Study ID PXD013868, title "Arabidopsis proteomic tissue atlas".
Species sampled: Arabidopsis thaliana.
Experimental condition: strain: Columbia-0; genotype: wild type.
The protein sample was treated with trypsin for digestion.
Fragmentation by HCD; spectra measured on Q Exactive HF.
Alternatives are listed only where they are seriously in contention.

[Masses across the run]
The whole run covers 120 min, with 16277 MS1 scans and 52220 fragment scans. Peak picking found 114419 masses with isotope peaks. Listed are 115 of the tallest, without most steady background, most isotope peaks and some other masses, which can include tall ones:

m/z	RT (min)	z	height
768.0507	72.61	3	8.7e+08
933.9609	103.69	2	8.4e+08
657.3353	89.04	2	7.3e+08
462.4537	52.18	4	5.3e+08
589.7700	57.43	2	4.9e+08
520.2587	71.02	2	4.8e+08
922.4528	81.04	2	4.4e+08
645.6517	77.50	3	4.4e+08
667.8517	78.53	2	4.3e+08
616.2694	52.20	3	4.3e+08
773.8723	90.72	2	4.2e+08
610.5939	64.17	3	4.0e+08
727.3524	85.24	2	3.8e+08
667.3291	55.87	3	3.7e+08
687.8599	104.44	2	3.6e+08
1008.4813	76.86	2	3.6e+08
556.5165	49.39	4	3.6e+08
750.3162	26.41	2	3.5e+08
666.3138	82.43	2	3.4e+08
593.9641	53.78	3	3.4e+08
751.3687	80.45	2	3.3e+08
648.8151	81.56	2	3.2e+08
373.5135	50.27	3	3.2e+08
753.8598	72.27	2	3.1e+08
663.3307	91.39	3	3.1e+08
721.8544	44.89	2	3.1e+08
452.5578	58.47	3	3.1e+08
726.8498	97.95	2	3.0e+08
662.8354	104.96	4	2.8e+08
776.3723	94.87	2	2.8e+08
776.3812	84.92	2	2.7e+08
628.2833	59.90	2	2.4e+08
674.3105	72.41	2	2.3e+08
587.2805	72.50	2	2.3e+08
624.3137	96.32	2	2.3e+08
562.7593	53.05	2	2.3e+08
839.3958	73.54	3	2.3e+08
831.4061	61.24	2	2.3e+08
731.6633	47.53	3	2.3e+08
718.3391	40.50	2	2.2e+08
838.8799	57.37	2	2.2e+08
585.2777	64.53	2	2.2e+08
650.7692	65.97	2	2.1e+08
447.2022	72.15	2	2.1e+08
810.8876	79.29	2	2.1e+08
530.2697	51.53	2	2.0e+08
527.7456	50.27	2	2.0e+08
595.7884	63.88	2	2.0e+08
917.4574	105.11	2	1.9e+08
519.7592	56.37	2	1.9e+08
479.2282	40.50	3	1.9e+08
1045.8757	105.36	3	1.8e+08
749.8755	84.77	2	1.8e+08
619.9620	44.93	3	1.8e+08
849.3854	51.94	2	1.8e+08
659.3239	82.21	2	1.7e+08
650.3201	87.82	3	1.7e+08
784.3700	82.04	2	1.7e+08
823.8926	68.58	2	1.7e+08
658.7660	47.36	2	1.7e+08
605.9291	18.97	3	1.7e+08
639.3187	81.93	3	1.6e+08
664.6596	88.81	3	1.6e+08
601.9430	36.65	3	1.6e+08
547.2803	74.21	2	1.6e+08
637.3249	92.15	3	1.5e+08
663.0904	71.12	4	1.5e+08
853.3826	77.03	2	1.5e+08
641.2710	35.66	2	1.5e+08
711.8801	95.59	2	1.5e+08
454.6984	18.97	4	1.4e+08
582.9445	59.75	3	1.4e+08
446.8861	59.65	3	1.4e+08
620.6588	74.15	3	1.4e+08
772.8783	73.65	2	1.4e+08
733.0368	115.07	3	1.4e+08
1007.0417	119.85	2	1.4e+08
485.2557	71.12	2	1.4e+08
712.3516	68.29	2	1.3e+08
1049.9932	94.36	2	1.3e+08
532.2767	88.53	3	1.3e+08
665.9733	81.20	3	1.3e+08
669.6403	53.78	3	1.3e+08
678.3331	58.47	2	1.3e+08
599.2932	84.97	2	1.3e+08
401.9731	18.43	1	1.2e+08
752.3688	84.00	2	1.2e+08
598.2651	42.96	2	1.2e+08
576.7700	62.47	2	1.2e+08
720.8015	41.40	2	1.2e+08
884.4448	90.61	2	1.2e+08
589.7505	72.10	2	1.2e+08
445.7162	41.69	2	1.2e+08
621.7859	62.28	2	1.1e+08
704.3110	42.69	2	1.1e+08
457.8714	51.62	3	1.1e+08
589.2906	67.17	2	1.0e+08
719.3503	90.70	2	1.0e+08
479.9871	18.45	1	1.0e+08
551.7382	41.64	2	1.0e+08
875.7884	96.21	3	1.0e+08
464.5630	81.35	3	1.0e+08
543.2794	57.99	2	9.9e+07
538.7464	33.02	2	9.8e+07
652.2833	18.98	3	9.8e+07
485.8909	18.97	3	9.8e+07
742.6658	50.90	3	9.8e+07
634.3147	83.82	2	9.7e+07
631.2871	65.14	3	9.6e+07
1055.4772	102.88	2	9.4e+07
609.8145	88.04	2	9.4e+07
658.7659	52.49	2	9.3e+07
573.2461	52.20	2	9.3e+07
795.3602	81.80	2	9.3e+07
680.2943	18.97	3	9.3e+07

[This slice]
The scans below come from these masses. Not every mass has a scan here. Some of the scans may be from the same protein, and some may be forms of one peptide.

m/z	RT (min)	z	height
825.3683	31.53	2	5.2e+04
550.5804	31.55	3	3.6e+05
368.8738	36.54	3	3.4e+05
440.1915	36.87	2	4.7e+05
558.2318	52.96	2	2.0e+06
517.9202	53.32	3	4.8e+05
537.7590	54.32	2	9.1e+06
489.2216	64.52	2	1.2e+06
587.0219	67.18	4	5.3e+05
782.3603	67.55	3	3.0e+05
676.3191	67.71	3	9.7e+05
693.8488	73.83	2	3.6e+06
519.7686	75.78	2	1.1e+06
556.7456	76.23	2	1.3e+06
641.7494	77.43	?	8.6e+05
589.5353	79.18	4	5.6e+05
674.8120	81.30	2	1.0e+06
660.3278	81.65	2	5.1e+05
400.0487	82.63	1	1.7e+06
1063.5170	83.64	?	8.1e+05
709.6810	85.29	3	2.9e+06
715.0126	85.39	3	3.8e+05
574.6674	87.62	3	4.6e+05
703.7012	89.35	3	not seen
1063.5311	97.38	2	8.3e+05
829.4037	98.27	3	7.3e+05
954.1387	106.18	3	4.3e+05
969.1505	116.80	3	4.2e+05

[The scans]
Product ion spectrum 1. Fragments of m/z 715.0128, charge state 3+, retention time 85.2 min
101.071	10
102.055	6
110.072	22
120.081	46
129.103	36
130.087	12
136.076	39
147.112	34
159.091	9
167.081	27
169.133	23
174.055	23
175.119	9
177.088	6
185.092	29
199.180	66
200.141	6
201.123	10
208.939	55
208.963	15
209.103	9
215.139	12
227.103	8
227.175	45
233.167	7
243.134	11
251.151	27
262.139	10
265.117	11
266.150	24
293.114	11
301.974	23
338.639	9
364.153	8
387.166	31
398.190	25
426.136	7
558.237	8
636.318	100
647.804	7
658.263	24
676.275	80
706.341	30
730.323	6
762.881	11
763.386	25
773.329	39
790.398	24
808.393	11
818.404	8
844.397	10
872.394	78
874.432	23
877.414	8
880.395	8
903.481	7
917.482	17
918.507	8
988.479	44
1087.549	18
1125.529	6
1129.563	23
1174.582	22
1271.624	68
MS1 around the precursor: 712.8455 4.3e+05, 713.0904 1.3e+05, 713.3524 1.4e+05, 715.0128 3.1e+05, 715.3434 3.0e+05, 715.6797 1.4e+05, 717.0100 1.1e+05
Best hit: LHM[Oxidation]YDPVPSVNC[Carbamidomethyl]PLELDK
Estimated probability: 99%
From: Transmembrane 9 superfamily member 12 (TMN12, F4JRE0)
Ions assigned:
- imm E, 102.055
- imm H, 110.072
- y1-H2O, 129.103
- y1-NH3, 130.087
- imm Y, 136.076
- y1, 147.112
- PS-H2O internal, 167.081
- PS internal, 185.092
- LE-CO internal, 215.139
- LE internal, 243.134
- b2, 251.151
- y2, 262.139
- b5++, 338.639
- b6++, 387.166
- b3, 398.190
- M[Oxidation]YD internal, 426.136
- PSVNC[Carbamidomethyl] internal, 558.237
- y11++, 636.318
- b5-H2O, 658.263
- b5, 676.275
- b6, 773.329
- b7-CH4SO, 808.393
- a7, 844.397
- b7, 872.394
- y7, 874.432
- y8, 988.479
- y9, 1087.549
- y10, 1174.582
- y11, 1271.624

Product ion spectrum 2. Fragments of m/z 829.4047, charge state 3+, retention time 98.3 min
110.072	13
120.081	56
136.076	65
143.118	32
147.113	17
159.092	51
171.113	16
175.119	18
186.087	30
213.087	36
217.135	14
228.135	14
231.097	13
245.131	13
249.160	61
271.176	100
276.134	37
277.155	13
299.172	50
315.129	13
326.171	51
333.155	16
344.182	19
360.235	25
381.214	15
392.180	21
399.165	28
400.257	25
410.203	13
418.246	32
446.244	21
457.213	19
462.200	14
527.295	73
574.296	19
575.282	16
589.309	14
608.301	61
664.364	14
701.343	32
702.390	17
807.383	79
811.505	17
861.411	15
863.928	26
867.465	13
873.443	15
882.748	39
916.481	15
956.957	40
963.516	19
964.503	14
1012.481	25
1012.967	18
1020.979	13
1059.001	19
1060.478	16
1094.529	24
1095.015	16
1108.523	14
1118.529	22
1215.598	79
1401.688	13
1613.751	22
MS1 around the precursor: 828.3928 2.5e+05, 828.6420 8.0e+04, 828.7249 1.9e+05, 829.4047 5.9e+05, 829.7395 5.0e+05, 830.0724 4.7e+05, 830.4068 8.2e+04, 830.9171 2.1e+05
Best hit: AGGIFQGELPDWPSDDVLNDGKR
Estimated probability: 99%
From: UPF0725 protein At1g23950 (At1g23950, Q9LR97)
Ions assigned:
- imm F, 120.081
- GI-CO internal, 143.118
- imm W, 159.092
- GI internal, 171.113
- y1, 175.119
- b3, 186.087
- PD internal, 213.087
- LN internal, 228.135
- a4, 271.176
- FQ internal, 276.134
- b4, 299.172
- QGE internal, 315.129
- LPD internal, 326.171
- FQG internal, 333.155
- y3, 360.235
- PDW internal, 399.165
- a5, 418.246
- b5, 446.244
- FQGE internal, 462.200
- b6, 574.296
- y5, 589.309
- y11++, 608.301
- y12++, 701.343
- y6, 702.390
- y14++, 807.383
- y15++, 863.928
- b9, 873.443
- y8, 916.481
- y17++, 956.957
- y18-NH3++, 1012.481
- y18++, 1020.979
- y19++, 1094.529
- y10, 1118.529
- y11, 1215.598
- y12, 1401.688
- y14, 1613.751

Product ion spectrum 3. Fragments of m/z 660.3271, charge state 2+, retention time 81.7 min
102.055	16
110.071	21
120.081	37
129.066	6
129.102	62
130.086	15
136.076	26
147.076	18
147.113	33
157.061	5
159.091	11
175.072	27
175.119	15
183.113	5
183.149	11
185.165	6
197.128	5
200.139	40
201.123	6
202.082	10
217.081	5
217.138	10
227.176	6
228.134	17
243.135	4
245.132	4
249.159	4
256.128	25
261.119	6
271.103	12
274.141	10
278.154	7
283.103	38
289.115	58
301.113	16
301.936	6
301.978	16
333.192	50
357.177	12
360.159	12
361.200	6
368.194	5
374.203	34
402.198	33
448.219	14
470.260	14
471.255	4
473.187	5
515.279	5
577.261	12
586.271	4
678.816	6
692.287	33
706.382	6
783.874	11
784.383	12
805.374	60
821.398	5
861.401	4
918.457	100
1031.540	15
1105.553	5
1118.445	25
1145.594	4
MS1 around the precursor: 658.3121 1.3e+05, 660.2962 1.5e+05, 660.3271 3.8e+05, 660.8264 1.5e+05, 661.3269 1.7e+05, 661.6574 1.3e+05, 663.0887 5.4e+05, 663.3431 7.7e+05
Best hit: SSNILLDEDWK
Estimated probability: 99%
From: hypothetical protein (AT9943_LOCUS10559, A0A7G2EJB3)
Ions assigned:
- imm E, 102.055
- y1-H2O, 129.102
- y1-NH3, 130.086
- a2, 147.076
- y1, 147.113
- b2-H2O, 157.061
- imm W, 159.091
- b2, 175.072
- NI-CO internal, 200.139
- SN internal, 202.082
- IL internal, 227.176
- NI internal, 228.134
- a3, 261.119
- b3-H2O, 271.103
- b3, 289.115
- y2, 333.192
- a4, 374.203
- b4, 402.198
- y3, 448.219
- LDED internal, 473.187
- b5, 515.279
- y4, 577.261
- y5, 692.287
- y6, 805.374
- y7, 918.457
- y8, 1031.540

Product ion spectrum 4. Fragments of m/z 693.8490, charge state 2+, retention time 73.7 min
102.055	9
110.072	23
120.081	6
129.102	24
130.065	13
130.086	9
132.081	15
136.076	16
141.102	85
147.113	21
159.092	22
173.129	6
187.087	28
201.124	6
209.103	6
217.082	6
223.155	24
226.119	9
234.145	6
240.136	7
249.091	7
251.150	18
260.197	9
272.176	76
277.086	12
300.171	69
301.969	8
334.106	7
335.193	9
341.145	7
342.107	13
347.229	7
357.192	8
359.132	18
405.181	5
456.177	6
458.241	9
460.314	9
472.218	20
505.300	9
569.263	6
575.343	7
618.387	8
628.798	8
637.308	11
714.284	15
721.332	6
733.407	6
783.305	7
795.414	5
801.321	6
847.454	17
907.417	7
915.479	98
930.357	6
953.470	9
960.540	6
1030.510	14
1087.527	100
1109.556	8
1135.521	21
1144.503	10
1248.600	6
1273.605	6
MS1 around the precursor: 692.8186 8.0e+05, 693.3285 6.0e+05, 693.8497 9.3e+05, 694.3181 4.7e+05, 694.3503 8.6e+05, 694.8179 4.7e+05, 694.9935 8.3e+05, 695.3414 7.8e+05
Best hit: LWGDPNEDLTVK
Estimated probability: 99%
From: Lysine ketoglutarate reductase trans-splicing protein (DUF707) (At3g27470, A0A1I9LSL9)
Ions assigned:
- imm E, 102.055
- y1-H2O, 129.102
- y1-NH3, 130.086
- y1, 147.113
- imm W, 159.092
- TV-CO internal, 173.129
- TV internal, 201.124
- a2, 272.176
- b2, 300.171
- PNE internal, 341.145
- y3, 347.229
- b3, 357.192
- WGD internal, 359.132
- y8++, 458.241
- y4, 460.314
- b4, 472.218
- y5, 575.343
- y11-NH3++, 628.798
- y11++, 637.308
- y8, 915.479
- y9, 1030.510
- y10, 1087.527
- y11, 1273.605
Another precursor seems to contribute: HAFGDGESESTLNDLGLTSK (3+), giving b2 209.103, y2 234.145, y3 335.193, y5 505.300, y6 618.387, b7 714.284, y7 733.407, b8 801.321, y8 847.454, b9 930.357, y9 960.540

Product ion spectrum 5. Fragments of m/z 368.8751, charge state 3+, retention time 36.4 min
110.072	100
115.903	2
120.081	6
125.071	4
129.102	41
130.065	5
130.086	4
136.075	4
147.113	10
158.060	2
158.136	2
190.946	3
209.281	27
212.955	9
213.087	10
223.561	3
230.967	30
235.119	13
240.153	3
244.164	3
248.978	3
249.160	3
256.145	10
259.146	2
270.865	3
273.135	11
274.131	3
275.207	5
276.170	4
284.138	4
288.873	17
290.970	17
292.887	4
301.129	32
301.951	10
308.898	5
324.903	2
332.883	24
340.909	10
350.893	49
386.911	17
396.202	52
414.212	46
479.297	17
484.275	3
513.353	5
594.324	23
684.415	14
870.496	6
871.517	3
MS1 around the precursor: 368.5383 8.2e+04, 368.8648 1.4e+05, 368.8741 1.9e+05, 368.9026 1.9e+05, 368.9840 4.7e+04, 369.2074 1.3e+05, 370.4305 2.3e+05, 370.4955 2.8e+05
Best hit: HPWGNLRPK
Estimated probability: 90%
From: Diacylglycerol kinase 7 (DGK7, F4JQ95)
Ions assigned:
- imm H, 110.072
- y1-H2O, 129.102
- y1-NH3, 130.086
- y1, 147.113
- b2, 235.119
- y2, 244.164
- y8++, 484.275
- y4, 513.353
- y6, 684.415
- y7, 870.496

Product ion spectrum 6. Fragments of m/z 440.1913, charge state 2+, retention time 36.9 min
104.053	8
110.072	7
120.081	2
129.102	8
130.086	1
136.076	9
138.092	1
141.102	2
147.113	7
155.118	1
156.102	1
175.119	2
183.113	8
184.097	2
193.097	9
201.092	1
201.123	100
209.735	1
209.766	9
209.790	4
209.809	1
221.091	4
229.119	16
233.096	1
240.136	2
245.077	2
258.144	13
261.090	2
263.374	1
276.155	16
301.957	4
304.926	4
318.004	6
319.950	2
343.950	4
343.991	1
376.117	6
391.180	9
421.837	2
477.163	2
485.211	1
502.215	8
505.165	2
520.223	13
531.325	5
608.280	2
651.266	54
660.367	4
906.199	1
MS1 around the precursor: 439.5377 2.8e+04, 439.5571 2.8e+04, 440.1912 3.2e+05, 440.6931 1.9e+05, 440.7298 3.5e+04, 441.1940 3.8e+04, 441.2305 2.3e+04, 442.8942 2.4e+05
Best hit: DLMEDEK
Estimated probability: 99%
From: THO complex subunit 2 (THO2, F4IAT2)
Ions assigned:
- imm M, 104.053
- y1-H2O, 129.102
- y1-NH3, 130.086
- y1, 147.113
- a2, 201.123
- b2, 229.119
- ME-CO internal, 233.096
- ED internal, 245.077
- y2-H2O, 258.144
- ME internal, 261.090
- y2, 276.155
- MED internal, 376.117
- y3, 391.180
- y4-H2O, 502.215
- y4, 520.223
- y5, 651.266

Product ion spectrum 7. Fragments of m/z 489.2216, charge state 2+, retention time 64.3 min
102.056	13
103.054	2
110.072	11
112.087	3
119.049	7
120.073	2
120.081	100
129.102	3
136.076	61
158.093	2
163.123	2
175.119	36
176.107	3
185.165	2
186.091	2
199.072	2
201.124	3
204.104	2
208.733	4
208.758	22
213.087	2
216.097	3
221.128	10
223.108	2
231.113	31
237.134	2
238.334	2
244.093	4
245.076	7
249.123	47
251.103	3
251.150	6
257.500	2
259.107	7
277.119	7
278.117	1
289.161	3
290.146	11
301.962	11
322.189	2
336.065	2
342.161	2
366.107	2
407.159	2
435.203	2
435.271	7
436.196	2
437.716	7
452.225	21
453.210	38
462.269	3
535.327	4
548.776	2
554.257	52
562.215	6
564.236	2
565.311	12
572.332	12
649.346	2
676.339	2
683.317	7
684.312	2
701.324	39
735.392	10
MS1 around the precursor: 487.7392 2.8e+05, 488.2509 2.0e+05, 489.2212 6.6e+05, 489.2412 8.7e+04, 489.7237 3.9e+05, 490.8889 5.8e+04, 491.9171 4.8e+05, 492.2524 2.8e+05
Best hit: EFFTYDR
Estimated probability: 99%
From: HXXXD-type acyl-transferase family protein (A0MES7)
Ions assigned:
- a1, 102.056
- imm R-NH3, 112.087
- imm F, 120.081
- imm Y, 136.076
- y1-NH3, 158.093
- y1, 175.119
- a2, 249.123
- b2-H2O, 259.107
- b2, 277.119
- y2, 290.146
- y5-H2O++, 342.161
- y3-H2O, 435.203
- y3, 453.210
- y4, 554.257
- y5-H2O, 683.317
- y5, 701.324

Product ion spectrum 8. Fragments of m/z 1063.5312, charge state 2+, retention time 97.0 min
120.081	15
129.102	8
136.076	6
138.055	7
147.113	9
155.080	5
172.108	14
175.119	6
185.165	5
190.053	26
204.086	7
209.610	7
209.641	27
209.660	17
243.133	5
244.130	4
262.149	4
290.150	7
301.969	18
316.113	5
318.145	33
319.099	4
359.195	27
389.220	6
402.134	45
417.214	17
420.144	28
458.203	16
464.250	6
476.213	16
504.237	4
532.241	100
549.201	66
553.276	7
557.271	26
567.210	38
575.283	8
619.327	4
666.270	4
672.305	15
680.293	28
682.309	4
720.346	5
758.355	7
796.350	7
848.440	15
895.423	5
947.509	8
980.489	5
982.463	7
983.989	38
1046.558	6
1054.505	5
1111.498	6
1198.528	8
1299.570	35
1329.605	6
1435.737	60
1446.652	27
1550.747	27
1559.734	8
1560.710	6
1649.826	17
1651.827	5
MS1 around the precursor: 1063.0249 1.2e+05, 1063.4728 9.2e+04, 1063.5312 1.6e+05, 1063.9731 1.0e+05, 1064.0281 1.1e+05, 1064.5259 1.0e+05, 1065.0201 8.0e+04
Best hit: GTPGYVDPEYVVTQELTEK selected as M+1
Estimated probability: 90%
From: Probable receptor-like protein kinase At1g49730 (At1g49730, Q9FX99)
Ions assigned:
- y1-H2O, 129.102
- imm Y, 136.076
- y1, 147.113
- PGY internal, 318.145
- y3-H2O, 359.195
- PGYV internal, 417.214
- b5-H2O, 458.203
- b5, 476.213
- PGYVD internal, 532.241
- b6-H2O, 557.271
- b6, 575.283
- y5, 619.327
- b7-H2O, 672.305
- y7, 848.440
- y8, 947.509
- y17++, 983.989
- y9, 1046.558
- prec-NH3++, 1054.505
- y12, 1435.737
- y13, 1550.747
- y14, 1649.826

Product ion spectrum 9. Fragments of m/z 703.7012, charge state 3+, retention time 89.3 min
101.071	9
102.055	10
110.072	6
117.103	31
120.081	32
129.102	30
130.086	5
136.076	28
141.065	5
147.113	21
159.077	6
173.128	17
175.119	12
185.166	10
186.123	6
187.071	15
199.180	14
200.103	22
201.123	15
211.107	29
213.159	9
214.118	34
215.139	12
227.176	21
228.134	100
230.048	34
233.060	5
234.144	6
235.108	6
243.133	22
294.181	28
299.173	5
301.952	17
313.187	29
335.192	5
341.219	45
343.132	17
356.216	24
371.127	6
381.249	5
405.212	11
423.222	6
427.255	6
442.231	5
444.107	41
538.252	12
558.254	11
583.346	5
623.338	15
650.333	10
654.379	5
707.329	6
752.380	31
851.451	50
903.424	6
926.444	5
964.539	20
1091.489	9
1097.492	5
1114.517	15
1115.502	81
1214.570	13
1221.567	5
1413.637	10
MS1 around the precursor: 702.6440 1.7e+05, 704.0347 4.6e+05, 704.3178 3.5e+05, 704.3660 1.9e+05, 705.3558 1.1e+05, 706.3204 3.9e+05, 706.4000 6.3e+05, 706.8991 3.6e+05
Best hit: VQLLEIAQVPDEHVN[Deamidated]EFK
Estimated probability: 99%
From: UTP--glucose-1-phosphate uridylyltransferase 2 (UGP2, Q9M9P3) (or a close relative)
Ions assigned:
- imm Q, 101.071
- imm E, 102.055
- imm H, 110.072
- imm F, 120.081
- y1-H2O, 129.102
- y1-NH3, 130.086
- y1, 147.113
- b2-NH3, 211.107
- b2, 228.134
- y2, 294.181
- AQV internal, 299.173
- IAQ internal, 313.187
- b3, 341.219
- LLE internal, 356.216
- y3-H2O, 405.212
- y3, 423.222
- LEIA internal, 427.255
- EIAQ internal, 442.231
- y4, 538.252
- y9++, 558.254
- b5, 583.346
- y7, 903.424
- y9-H2O, 1097.492
- y9, 1115.502
- y10, 1214.570

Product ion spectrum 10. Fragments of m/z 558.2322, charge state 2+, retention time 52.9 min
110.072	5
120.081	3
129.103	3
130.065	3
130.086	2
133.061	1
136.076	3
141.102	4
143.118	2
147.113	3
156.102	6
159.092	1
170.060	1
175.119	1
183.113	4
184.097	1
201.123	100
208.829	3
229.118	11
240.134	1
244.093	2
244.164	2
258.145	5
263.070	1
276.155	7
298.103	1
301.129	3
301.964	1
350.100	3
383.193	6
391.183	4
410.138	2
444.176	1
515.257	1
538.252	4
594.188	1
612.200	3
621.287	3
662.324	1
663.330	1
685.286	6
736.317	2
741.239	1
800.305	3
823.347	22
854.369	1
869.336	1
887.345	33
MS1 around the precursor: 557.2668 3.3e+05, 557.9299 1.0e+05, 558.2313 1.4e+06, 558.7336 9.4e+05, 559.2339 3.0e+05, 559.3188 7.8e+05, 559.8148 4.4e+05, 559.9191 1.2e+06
Best hit: DISDM[Oxidation]FDEK
Estimated probability: 99%
From: hypothetical protein (At1g03030, A0A654EBB4)
Ions assigned:
- imm F, 120.081
- y1-H2O, 129.103
- y1-NH3, 130.086
- y1, 147.113
- a2, 201.123
- b2, 229.118
- y2-H2O, 258.145
- DM[Oxidation] internal, 263.070
- y2, 276.155
- SDM[Oxidation] internal, 350.100
- y3, 391.183
- DM[Oxidation]F internal, 410.138
- y7++, 444.176
- y4, 538.252
- y5-CH4SO, 621.287
- y5, 685.286
- y6-CH4SO, 736.317
- y7-CH4SO, 823.347
- y7-H2O, 869.336
- y7, 887.345

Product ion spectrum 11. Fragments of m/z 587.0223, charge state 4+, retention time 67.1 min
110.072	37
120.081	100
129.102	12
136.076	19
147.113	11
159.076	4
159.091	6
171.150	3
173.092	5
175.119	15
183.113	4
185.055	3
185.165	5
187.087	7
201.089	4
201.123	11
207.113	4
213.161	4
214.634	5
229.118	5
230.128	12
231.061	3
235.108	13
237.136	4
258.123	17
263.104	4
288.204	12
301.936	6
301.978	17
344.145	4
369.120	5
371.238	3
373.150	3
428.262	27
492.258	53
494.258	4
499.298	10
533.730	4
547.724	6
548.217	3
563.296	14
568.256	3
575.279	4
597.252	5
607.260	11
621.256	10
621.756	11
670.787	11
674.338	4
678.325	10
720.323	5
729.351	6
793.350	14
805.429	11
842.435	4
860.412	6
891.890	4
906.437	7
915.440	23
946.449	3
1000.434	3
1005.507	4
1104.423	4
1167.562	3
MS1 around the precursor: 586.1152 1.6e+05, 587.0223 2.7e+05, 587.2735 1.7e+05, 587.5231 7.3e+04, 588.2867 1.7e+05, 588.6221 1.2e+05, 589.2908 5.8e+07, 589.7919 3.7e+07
Best hit: FDDTHLC[Carbamidomethyl]NTHVVIDDAGM[Oxidation]IR
Estimated probability: 99%
From: Deaminated glutathione amidase, chloroplastic/cytosolic (NLP2, Q94JV5)
Ions assigned:
- imm H, 110.072
- imm F, 120.081
- y1, 175.119
- VI-CO internal, 185.165
- ID-CO internal, 201.123
- VI internal, 213.161
- ID internal, 229.118
- DD internal, 231.061
- a2, 235.108
- HV internal, 237.136
- b2, 263.104
- y2, 288.204
- IDD internal, 344.145
- y3-CH4SO, 371.238
- y4-CH4SO, 428.262
- y4, 492.258
- y5-CH4SO, 499.298
- y5, 563.296
- b10++, 621.256
- b10++ iso1, 621.756
- b11++, 670.787
- y6, 678.325
- b12++, 720.323
- y7-CH4SO, 729.351
- y7, 793.350
- y8-CH4SO, 842.435
- b15++, 891.890
- y8, 906.437
- y9, 1005.507

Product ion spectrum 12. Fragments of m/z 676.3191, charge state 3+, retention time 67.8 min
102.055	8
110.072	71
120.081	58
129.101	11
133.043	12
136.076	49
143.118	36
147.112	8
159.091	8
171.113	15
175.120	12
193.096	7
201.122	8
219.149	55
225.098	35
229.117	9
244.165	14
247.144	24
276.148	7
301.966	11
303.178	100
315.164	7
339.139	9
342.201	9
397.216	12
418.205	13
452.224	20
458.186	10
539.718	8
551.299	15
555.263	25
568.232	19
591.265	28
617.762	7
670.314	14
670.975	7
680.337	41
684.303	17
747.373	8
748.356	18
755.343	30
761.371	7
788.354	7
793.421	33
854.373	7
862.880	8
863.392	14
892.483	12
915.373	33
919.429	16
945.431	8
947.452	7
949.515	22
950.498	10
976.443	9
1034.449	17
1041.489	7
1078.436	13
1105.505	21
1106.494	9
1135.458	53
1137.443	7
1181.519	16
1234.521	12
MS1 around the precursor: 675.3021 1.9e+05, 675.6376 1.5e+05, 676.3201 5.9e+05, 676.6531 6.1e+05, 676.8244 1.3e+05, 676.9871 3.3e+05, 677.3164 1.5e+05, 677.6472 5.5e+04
Best hit: HSNIVELVGYC[Carbamidomethyl]AEHDQR
Estimated probability: 99%
From: Protein STRUBBELIG-RECEPTOR FAMILY 3 (SRF3, Q6R2K3)
Ions assigned:
- imm E, 102.055
- imm H, 110.072
- imm C(cam), 133.043
- imm Y, 136.076
- y1, 175.120
- VE-CO internal, 201.122
- b2, 225.098
- VE internal, 229.117
- b5++, 276.148
- y2, 303.178
- SNI internal, 315.164
- b3, 339.139
- IVE internal, 342.201
- b7++, 397.216
- y3, 418.205
- b4, 452.224
- y7++, 458.186
- y8++, 539.718
- b5, 551.299
- y4, 555.263
- y9++, 568.232
- y10++, 617.762
- prec-H2O+++, 670.314
- b6, 680.337
- y5, 684.303
- y6, 755.343
- y13++, 788.354
- b7, 793.421
- b15-NH3++, 854.373
- b15++, 862.880
- b8, 892.483
- y7, 915.373
- y16++, 945.431
- b9, 949.515
- y8, 1078.436
- y9, 1135.458
- y10, 1234.521
Another precursor seems to contribute: GIFDGDEEWRK (2+), giving y1 147.112, b2 171.113, y5 747.373, y7 919.429, y8 1034.449, y9 1181.519

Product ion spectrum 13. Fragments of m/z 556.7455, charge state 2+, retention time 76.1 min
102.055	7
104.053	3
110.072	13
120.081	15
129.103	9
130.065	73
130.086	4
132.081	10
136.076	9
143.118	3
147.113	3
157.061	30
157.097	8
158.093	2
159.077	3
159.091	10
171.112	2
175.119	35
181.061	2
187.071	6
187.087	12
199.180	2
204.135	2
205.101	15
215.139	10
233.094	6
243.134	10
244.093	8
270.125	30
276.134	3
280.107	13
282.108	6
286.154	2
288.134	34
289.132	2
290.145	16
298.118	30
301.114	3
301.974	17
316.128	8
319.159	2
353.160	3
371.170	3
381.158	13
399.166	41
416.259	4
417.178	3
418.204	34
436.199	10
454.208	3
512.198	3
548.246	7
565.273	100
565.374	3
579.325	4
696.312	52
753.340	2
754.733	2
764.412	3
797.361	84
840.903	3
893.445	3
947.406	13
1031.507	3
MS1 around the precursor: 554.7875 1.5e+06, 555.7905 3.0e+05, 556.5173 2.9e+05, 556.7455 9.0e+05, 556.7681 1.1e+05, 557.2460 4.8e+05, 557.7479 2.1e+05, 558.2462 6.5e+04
Best hit: EWTMFQDR
Estimated probability: 99%
From: Lysine ketoglutarate reductase trans-splicing protein (DUF707) (At3g27470, A0A1I9LSL9)
Ions assigned:
- a1, 102.055
- imm M, 104.053
- imm F, 120.081
- y1-NH3, 158.093
- imm W, 159.091
- y1, 175.119
- TM-CO internal, 205.101
- TM internal, 233.094
- QD internal, 244.093
- FQ internal, 276.134
- a2, 288.134
- y2, 290.145
- b2-H2O, 298.118
- b2, 316.128
- b3-H2O, 399.166
- b3, 417.178
- y3, 418.204
- y4-NH3, 548.246
- y4, 565.273
- y5, 696.312
- y6, 797.361

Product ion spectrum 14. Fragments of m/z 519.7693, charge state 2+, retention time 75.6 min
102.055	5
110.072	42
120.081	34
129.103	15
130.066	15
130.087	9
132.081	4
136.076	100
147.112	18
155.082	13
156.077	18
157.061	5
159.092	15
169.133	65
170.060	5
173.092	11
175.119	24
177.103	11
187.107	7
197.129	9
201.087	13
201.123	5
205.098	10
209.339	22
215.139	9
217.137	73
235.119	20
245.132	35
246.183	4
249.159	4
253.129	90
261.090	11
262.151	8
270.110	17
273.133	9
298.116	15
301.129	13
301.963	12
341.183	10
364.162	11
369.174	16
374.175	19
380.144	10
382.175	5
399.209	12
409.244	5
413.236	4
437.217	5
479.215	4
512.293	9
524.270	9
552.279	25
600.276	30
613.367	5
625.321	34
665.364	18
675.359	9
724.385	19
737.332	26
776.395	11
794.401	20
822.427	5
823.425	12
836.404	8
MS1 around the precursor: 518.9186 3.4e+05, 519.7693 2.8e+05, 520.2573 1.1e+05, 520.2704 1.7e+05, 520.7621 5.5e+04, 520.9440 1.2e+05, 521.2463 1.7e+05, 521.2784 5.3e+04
Best hit: LMELGLEPH
Estimated probability: 99%
From: UDP-sulfoquinovose synthase, chloroplastic (SQD1, O48917)
Ions assigned:
- imm E, 102.055
- imm H, 110.072
- y1, 156.077
- a2, 217.137
- y2-H2O, 235.119
- b2, 245.132
- y2, 253.129
- y3-H2O, 364.162
- b3, 374.175
- y3, 382.175
- y5, 552.279
- y6, 665.364
- y7-H2O, 776.395
- y7, 794.401

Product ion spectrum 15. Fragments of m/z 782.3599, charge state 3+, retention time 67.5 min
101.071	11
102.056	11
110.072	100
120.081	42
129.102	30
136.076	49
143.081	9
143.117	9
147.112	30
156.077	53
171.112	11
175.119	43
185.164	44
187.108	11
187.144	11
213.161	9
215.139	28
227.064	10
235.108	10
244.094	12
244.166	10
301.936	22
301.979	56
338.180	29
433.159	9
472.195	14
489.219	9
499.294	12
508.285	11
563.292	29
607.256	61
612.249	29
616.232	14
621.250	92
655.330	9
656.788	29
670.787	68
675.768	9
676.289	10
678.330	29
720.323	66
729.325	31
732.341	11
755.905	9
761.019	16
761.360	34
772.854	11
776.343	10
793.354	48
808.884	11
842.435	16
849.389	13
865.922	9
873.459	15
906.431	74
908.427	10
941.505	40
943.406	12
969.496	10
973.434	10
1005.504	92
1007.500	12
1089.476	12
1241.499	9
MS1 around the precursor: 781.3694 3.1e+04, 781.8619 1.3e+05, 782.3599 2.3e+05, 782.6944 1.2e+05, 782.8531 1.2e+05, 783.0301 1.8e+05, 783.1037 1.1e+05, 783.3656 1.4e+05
Same neutral mass as scan 11, at another charge and at about the same time. Shared peaks include that scan's b11++, b12++, y1, y5, y6, y7, y8 and y9.
Best hit: FDDTHLC[Carbamidomethyl]NTHVVIDDAGM[Oxidation]IR
Estimated probability: 90%
From: Deaminated glutathione amidase, chloroplastic/cytosolic (NLP2, Q94JV5)
Ions assigned:
- imm H, 110.072
- imm F, 120.081
- y1, 175.119
- VI-CO internal, 185.164
- VI internal, 213.161
- a2, 235.108
- DAG internal, 244.094
- THV internal, 338.180
- y5, 563.292
- b10-H2O++, 612.249
- b5, 616.232
- b10++, 621.250
- b11++, 670.787
- y6, 678.330
- b12++, 720.323
- b6, 729.325
- prec-H2O+++, 776.343
- y7, 793.354
- y14++, 808.884
- y8-CH4SO, 842.435
- y8, 906.431
- y9-CH4SO, 941.505
- y9, 1005.504
- b10, 1241.499

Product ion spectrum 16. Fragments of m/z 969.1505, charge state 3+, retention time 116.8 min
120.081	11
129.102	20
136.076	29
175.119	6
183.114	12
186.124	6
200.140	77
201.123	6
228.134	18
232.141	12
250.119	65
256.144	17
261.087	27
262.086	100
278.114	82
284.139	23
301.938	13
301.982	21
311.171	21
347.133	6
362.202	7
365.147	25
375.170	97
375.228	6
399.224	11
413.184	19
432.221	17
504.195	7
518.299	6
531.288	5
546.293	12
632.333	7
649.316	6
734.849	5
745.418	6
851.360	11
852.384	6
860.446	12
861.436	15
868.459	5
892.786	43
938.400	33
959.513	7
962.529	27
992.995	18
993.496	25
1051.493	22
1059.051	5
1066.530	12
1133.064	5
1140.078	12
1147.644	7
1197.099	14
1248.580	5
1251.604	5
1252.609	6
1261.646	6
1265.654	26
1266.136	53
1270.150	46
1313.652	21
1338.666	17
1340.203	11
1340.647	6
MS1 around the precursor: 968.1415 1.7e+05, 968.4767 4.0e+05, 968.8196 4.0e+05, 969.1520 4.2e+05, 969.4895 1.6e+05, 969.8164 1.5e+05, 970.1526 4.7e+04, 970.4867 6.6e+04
Best hit: M[Oxidation]NLPSTLFPSIDLAYIEDKYSDISR selected as M+1
Estimated probability: 80%
Alternatives: something unlisted, 20%
From: Lysine ketoglutarate reductase trans-splicing protein (DUF707) (At3g27470, A0A1I9LSL9), if the peptide is right
Ions assigned:
- imm F, 120.081
- imm Y, 136.076
- y1, 175.119
- b2, 262.086
- b3-CH4SO, 311.171
- b3, 375.170
- LPST internal, 399.224
- PSTLF internal, 546.293
- y7, 868.459
- y17++, 992.995
- y17++ iso1, 993.496
- y18++, 1066.530
- y22++, 1265.654

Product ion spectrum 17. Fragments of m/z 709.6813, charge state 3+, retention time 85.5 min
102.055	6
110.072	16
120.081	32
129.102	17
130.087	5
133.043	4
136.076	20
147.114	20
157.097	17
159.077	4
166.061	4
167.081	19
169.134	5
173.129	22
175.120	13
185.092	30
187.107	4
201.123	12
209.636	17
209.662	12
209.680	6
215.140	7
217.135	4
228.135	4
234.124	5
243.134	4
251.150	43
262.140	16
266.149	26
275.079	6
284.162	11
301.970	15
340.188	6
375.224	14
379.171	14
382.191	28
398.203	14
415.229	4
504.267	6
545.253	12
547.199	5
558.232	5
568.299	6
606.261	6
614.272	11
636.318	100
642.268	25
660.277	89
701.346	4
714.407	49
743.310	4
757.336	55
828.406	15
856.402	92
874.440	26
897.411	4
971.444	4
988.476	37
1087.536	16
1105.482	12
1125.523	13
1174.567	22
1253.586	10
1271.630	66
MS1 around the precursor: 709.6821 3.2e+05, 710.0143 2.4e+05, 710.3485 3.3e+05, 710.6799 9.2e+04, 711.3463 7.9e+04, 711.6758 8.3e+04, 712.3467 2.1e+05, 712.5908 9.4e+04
Relative to scan 1, this peptide measures about 15.99 Da lighter. Shared peaks include that scan's y1, y2, y7, y8, y9, y10, y11 and y11++. Moved by the same mass, divided by the ion's charge: that scan's b3 to 382.191, b5 to 660.277, b6 to 757.336, b6++ to 379.171, b7 to 856.402.
Best hit: LHMYDPVPSVNC[Carbamidomethyl]PLELDK
Estimated probability: 99%
From: Transmembrane 9 superfamily member 12 (TMN12, F4JRE0)
Ions assigned:
- imm E, 102.055
- imm H, 110.072
- y1-H2O, 129.102
- y1-NH3, 130.087
- imm C(cam), 133.043
- imm Y, 136.076
- y1, 147.114
- PS-CO internal, 157.097
- PS-H2O internal, 167.081
- PS internal, 185.092
- SV internal, 187.107
- LE-CO internal, 215.140
- LE internal, 243.134
- b2, 251.150
- y2, 262.140
- VPS-H2O internal, 266.149
- NC[Carbamidomethyl] internal, 275.079
- VPS internal, 284.162
- PLE internal, 340.188
- y3, 375.224
- b6++, 379.171
- b3, 382.191
- PSVN internal, 398.203
- y4, 504.267
- b4, 545.253
- HMYD internal, 547.199
- PSVNC[Carbamidomethyl] internal, 558.232
- PLELD internal, 568.299
- y11++, 636.318
- b5-H2O, 642.268
- b5, 660.277
- y6, 714.407
- b6, 757.336
- a7, 828.406
- b7, 856.402
- y7, 874.440
- y8-NH3, 971.444
- y8, 988.476
- y9, 1087.536
- y10, 1174.567
- b11, 1253.586
- y11, 1271.630

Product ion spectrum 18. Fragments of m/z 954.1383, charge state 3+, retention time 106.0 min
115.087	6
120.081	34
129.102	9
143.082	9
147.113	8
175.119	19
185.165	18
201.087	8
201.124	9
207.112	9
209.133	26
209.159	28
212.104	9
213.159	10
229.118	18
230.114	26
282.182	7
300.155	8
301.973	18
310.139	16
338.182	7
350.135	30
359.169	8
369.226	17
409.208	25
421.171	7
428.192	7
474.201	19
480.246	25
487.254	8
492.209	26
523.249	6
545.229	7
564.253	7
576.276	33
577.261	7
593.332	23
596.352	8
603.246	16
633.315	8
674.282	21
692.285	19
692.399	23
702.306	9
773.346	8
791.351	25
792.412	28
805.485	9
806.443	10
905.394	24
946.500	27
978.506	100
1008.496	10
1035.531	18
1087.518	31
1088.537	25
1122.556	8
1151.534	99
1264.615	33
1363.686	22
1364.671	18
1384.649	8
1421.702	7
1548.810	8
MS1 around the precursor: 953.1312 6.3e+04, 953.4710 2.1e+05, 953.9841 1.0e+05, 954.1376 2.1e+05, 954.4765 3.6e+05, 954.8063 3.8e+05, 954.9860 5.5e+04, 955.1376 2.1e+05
Best hit: AASFDAEVNPPDVAIVLPM[Oxidation]DGFHLYR
Estimated probability: 99%
From: hypothetical protein (At1g03030, A0A654EBB4)
Ions assigned:
- a2, 115.087
- imm F, 120.081
- b2, 143.082
- y1, 175.119
- IV-CO internal, 185.165
- AE internal, 201.087
- EV-CO internal, 201.124
- b3-H2O, 212.104
- IV internal, 213.159
- EV internal, 229.118
- b3, 230.114
- AEV internal, 300.155
- PPD internal, 310.139
- y2, 338.182
- SFD internal, 350.135
- b4-H2O, 359.169
- PPDV internal, 409.208
- ASFD internal, 421.171
- b5-H2O, 474.201
- PPDVA internal, 480.246
- b5, 492.209
- b6-H2O, 545.229
- y9++, 576.276
- PPDVAI internal, 593.332
- b7-H2O, 674.282
- b7, 692.285
- b8-H2O, 773.346
- b8, 791.351
- y6, 792.412
- b9, 905.394
- y17++, 978.506
- y18++, 1035.531
- y9, 1151.534
- y10, 1264.615
- y11, 1363.686
- b14, 1384.649

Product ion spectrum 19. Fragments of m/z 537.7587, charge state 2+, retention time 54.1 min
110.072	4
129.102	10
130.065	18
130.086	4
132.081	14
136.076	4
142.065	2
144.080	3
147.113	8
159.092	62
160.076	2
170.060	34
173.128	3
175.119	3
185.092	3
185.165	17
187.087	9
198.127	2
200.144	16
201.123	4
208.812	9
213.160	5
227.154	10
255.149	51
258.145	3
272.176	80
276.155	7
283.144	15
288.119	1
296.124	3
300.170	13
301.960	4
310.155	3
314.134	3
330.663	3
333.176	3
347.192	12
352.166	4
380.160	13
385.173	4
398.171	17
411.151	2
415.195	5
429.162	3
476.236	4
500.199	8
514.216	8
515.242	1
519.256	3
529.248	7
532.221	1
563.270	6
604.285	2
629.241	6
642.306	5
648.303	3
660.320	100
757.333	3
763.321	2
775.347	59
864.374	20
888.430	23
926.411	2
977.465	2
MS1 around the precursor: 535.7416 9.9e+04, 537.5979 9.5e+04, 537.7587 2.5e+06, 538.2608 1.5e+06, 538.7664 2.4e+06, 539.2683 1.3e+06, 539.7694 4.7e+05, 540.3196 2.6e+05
Best hit: WLDPSEAEK
Estimated probability: 99%
From: Signal peptidase complex subunit 1 (At2g22425, Q944J0)
Ions assigned:
- y1-H2O, 129.102
- y1-NH3, 130.086
- y1, 147.113
- imm W, 159.092
- PS internal, 185.092
- y2-H2O, 258.145
- a2, 272.176
- y2, 276.155
- SEA internal, 288.119
- PSE-H2O internal, 296.124
- b2, 300.170
- PSE internal, 314.134
- y6++, 330.663
- y3, 347.192
- PSEA internal, 385.173
- b3, 415.195
- DPSE internal, 429.162
- y4, 476.236
- PSEAE internal, 514.216
- prec-NH3++, 529.248
- y5, 563.270
- y6-H2O, 642.306
- y6, 660.320
- y7-H2O, 757.333
- y7, 775.347
- y8, 888.430

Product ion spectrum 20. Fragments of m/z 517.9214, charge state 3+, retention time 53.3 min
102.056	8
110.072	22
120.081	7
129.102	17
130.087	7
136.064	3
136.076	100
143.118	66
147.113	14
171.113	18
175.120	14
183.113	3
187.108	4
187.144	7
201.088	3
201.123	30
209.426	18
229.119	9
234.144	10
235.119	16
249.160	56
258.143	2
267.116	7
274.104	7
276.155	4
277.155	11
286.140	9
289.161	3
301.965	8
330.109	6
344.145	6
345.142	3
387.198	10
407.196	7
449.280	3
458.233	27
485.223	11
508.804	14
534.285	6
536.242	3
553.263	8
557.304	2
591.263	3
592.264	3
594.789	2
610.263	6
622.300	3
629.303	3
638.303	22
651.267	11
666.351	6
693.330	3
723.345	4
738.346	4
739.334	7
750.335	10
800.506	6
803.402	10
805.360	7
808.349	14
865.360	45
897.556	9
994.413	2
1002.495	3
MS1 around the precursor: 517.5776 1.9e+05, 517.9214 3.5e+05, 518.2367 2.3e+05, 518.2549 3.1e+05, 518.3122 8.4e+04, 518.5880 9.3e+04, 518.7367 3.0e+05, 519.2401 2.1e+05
Best hit: YLSGEAQHIEW[Trp->Kynurenin]SK
Estimated probability: 90%
From: UTP--glucose-1-phosphate uridylyltransferase 2 (UGP2, Q9M9P3) (or a close relative)
Ions assigned:
- imm E, 102.056
- imm H, 110.072
- y1-H2O, 129.102
- y1-NH3, 130.087
- imm Y, 136.076
- y1, 147.113
- y2, 234.144
- a2, 249.160
- LSG internal, 258.143
- SGE internal, 274.104
- b2, 277.155
- SGEA internal, 345.142
- y3-NH3, 407.196
- y4-NH3, 536.242
- y4, 553.263
- y10++, 594.789
- y11-H2O++, 629.303
- y11++, 638.303
- y5, 666.351
- y6, 803.402
- y8, 1002.495

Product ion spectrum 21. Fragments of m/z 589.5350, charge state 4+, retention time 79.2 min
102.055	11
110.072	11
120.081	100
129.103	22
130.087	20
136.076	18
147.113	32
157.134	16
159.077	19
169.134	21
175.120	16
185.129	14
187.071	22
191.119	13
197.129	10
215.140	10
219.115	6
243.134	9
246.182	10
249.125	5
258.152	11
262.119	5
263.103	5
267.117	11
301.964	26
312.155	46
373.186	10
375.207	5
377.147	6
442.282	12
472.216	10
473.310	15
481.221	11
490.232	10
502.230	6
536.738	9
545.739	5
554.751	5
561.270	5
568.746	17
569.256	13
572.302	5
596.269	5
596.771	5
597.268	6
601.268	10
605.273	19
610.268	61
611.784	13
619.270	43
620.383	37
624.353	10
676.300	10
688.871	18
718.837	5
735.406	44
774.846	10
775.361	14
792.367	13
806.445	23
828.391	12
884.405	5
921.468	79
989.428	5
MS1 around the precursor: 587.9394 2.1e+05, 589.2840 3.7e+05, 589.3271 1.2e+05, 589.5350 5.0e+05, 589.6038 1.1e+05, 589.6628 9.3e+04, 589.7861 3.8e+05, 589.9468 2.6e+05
Best hit: TRDEKDDEFTPVDADFNLVK selected as M+1
Estimated probability: 99%
From: Protein ecdysoneless homolog (At5g65490, Q9LSM5)
Ions assigned:
- imm E, 102.055
- imm F, 120.081
- y1-H2O, 129.103
- y1-NH3, 130.087
- y1, 147.113
- DA-CO internal, 159.077
- PV-CO internal, 169.134
- DA internal, 187.071
- PV internal, 197.129
- y2, 246.182
- b6+++, 249.125
- b2, 258.152
- FN internal, 262.119
- DF internal, 263.103
- PVD internal, 312.155
- b3, 373.186
- FNL internal, 375.207
- DFN internal, 377.147
- y4, 473.310
- DFNL internal, 490.232
- b4, 502.230
- b9++, 568.746
- b10-H2O++, 610.268
- b10++, 619.270
- y5, 620.383
- y6, 735.406
- b13++, 774.846
- y7, 806.445
- y8, 921.468
- b8, 989.428

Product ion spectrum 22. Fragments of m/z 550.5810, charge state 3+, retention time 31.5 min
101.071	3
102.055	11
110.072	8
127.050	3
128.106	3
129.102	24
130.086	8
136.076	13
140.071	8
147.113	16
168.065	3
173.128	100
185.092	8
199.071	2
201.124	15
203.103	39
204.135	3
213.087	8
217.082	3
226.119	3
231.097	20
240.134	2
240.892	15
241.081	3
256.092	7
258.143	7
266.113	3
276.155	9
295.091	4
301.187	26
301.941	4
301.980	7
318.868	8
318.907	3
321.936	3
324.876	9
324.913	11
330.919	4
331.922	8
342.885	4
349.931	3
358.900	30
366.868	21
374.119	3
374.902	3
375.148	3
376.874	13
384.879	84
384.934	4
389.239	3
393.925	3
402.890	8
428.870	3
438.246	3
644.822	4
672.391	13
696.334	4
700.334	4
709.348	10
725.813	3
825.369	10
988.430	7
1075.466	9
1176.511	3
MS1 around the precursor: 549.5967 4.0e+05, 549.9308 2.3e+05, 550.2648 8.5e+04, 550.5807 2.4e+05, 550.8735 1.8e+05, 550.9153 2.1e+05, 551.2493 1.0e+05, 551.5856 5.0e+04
Best hit: TVGSETSYEEEHPGK
Estimated probability: 99%
From: NHL domain-containing protein (At3g14860, A0A384L8N7)
Ions assigned:
- imm E, 102.055
- imm H, 110.072
- y1-H2O, 129.102
- y1-NH3, 130.086
- imm Y, 136.076
- y1, 147.113
- a2, 173.128
- b2, 201.124
- y2, 204.135
- b3-H2O, 240.134
- b3, 258.143
- y3, 301.187
- GSET internal, 375.148
- y4, 438.246
- y6, 696.334
- b8, 825.369
- y8, 988.430
- y9, 1075.466
- y10, 1176.511

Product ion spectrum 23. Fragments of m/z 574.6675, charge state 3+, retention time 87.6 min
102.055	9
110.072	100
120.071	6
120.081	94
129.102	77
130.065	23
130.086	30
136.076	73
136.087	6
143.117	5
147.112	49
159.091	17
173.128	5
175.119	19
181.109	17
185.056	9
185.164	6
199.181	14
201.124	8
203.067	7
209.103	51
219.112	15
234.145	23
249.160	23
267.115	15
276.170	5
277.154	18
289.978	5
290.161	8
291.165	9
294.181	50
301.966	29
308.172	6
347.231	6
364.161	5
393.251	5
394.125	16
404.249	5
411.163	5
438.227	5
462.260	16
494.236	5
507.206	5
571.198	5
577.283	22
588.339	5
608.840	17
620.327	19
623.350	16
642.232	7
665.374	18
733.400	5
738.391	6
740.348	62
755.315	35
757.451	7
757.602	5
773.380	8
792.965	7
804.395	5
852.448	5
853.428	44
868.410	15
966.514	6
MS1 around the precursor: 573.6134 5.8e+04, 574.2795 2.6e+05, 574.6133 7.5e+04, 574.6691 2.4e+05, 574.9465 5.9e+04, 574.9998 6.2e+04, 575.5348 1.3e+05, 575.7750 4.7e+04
Best hit: HAVIQDRPLWIVFK
Estimated probability: 99%
From: Probable pectate lyase 10 (At3g24670, Q9LJ42) (or a close relative)
Ions assigned:
- imm H, 110.072
- imm F, 120.081
- y1-H2O, 129.102
- y1-NH3, 130.086
- y1, 147.112
- imm W, 159.091
- a2, 181.109
- b2, 209.103
- y2-H2O, 276.170
- y2-NH3, 277.154
- b3-H2O, 290.161
- y2, 294.181
- b3, 308.172
- y3, 393.251
- b10++, 608.840
- b11++, 665.374
- y12++, 757.451
- y13++, 792.965
Another precursor seems to contribute: DNGM[Oxidation]HALIIYDDLSK (3+), giving y2 234.145, y3 347.231, y5 577.283, b6 642.232, y6 740.348, b7 755.315, y7 853.428, y8 966.514

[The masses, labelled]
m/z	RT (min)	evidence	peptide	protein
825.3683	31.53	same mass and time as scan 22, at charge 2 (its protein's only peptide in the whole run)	TVGSETSYEEEHPGK	NHL domain-containing protein (A0A384L8N7) (rests on one peptide)
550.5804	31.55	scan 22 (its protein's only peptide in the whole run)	TVGSETSYEEEHPGK	NHL domain-containing protein (A0A384L8N7) (rests on one peptide)
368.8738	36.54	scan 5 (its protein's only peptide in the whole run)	HPWGNLRPK	DGK7 (rests on one peptide)
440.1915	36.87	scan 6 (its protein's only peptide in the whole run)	DLMEDEK	THO2 (rests on one peptide)
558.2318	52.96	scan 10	DISDM[Oxidation]FDEK	hypothetical protein (A0A654EBB4)
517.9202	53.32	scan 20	YLSGEAQHIEW[Trp->Kynurenin]SK	UGP2 (or a close relative)
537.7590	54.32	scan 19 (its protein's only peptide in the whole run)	WLDPSEAEK	At2g22425 (rests on one peptide)
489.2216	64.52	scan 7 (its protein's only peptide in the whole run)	EFFTYDR	HXXXD-type acyl-transferase family protein (A0MES7) (rests on one peptide)
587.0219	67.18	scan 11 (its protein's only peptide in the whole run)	FDDTHLC[Carbamidomethyl]NTHVVIDDAGM[Oxidation]IR	NLP2 (rests on one peptide)
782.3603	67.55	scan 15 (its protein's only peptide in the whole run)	FDDTHLC[Carbamidomethyl]NTHVVIDDAGM[Oxidation]IR	NLP2 (rests on one peptide)
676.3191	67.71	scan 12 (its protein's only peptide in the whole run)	HSNIVELVGYC[Carbamidomethyl]AEHDQR	SRF3 (rests on one peptide)
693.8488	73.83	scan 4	LWGDPNEDLTVK	Lysine ketoglutarate reductase trans-splicing protein (DUF707) (A0A1I9LSL9)
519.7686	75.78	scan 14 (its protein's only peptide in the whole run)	LMELGLEPH	SQD1 (rests on one peptide)
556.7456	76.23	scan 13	EWTMFQDR	Lysine ketoglutarate reductase trans-splicing protein (DUF707) (A0A1I9LSL9)
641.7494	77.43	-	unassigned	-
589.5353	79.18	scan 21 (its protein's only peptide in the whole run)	TRDEKDDEFTPVDADFNLVK selected as M+1	At5g65490 (rests on one peptide)
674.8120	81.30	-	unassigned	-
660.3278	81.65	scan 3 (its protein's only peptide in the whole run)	SSNILLDEDWK	hypothetical protein (A0A7G2EJB3) (rests on one peptide)
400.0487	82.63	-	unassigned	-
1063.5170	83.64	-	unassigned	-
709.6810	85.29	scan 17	LHMYDPVPSVNC[Carbamidomethyl]PLELDK	TMN12
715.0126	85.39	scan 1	LHM[Oxidation]YDPVPSVNC[Carbamidomethyl]PLELDK	TMN12
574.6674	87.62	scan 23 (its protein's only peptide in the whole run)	HAVIQDRPLWIVFK	At3g24670 (or a close relative) (rests on one peptide)
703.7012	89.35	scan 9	VQLLEIAQVPDEHVN[Deamidated]EFK	UGP2 (or a close relative)
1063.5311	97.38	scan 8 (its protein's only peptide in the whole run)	GTPGYVDPEYVVTQELTEK selected as M+1	At1g49730 (rests on one peptide)
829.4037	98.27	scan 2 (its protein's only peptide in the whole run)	AGGIFQGELPDWPSDDVLNDGKR	At1g23950 (rests on one peptide)
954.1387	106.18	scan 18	AASFDAEVNPPDVAIVLPM[Oxidation]DGFHLYR	hypothetical protein (A0A654EBB4)
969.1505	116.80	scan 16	M[Oxidation]NLPSTLFPSIDLAYIEDKYSDISR selected as M+1 (uncertain)	Lysine ketoglutarate reductase trans-splicing protein (DUF707) (A0A1I9LSL9), if the peptide is right

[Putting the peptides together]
- Scans 4 and 13: 2 peptides of Lysine ketoglutarate reductase trans-splicing protein (DUF707) (At3g27470, A0A1I9LSL9). These scans cover residues 119-130 and 368-375 of its 407 residues. Scan 16 may belong here too.
- Scans 9 and 20: 2 peptides of UTP--glucose-1-phosphate uridylyltransferase 2 (UGP2, Q9M9P3). These scans cover residues 36-48 and 267-284 of its 469 residues. Each could also come from a close relative.
- Scans 10 and 18: 2 peptides of hypothetical protein (At1g03030, A0A654EBB4). These scans cover residues 127-152 and 234-242 of its 301 residues.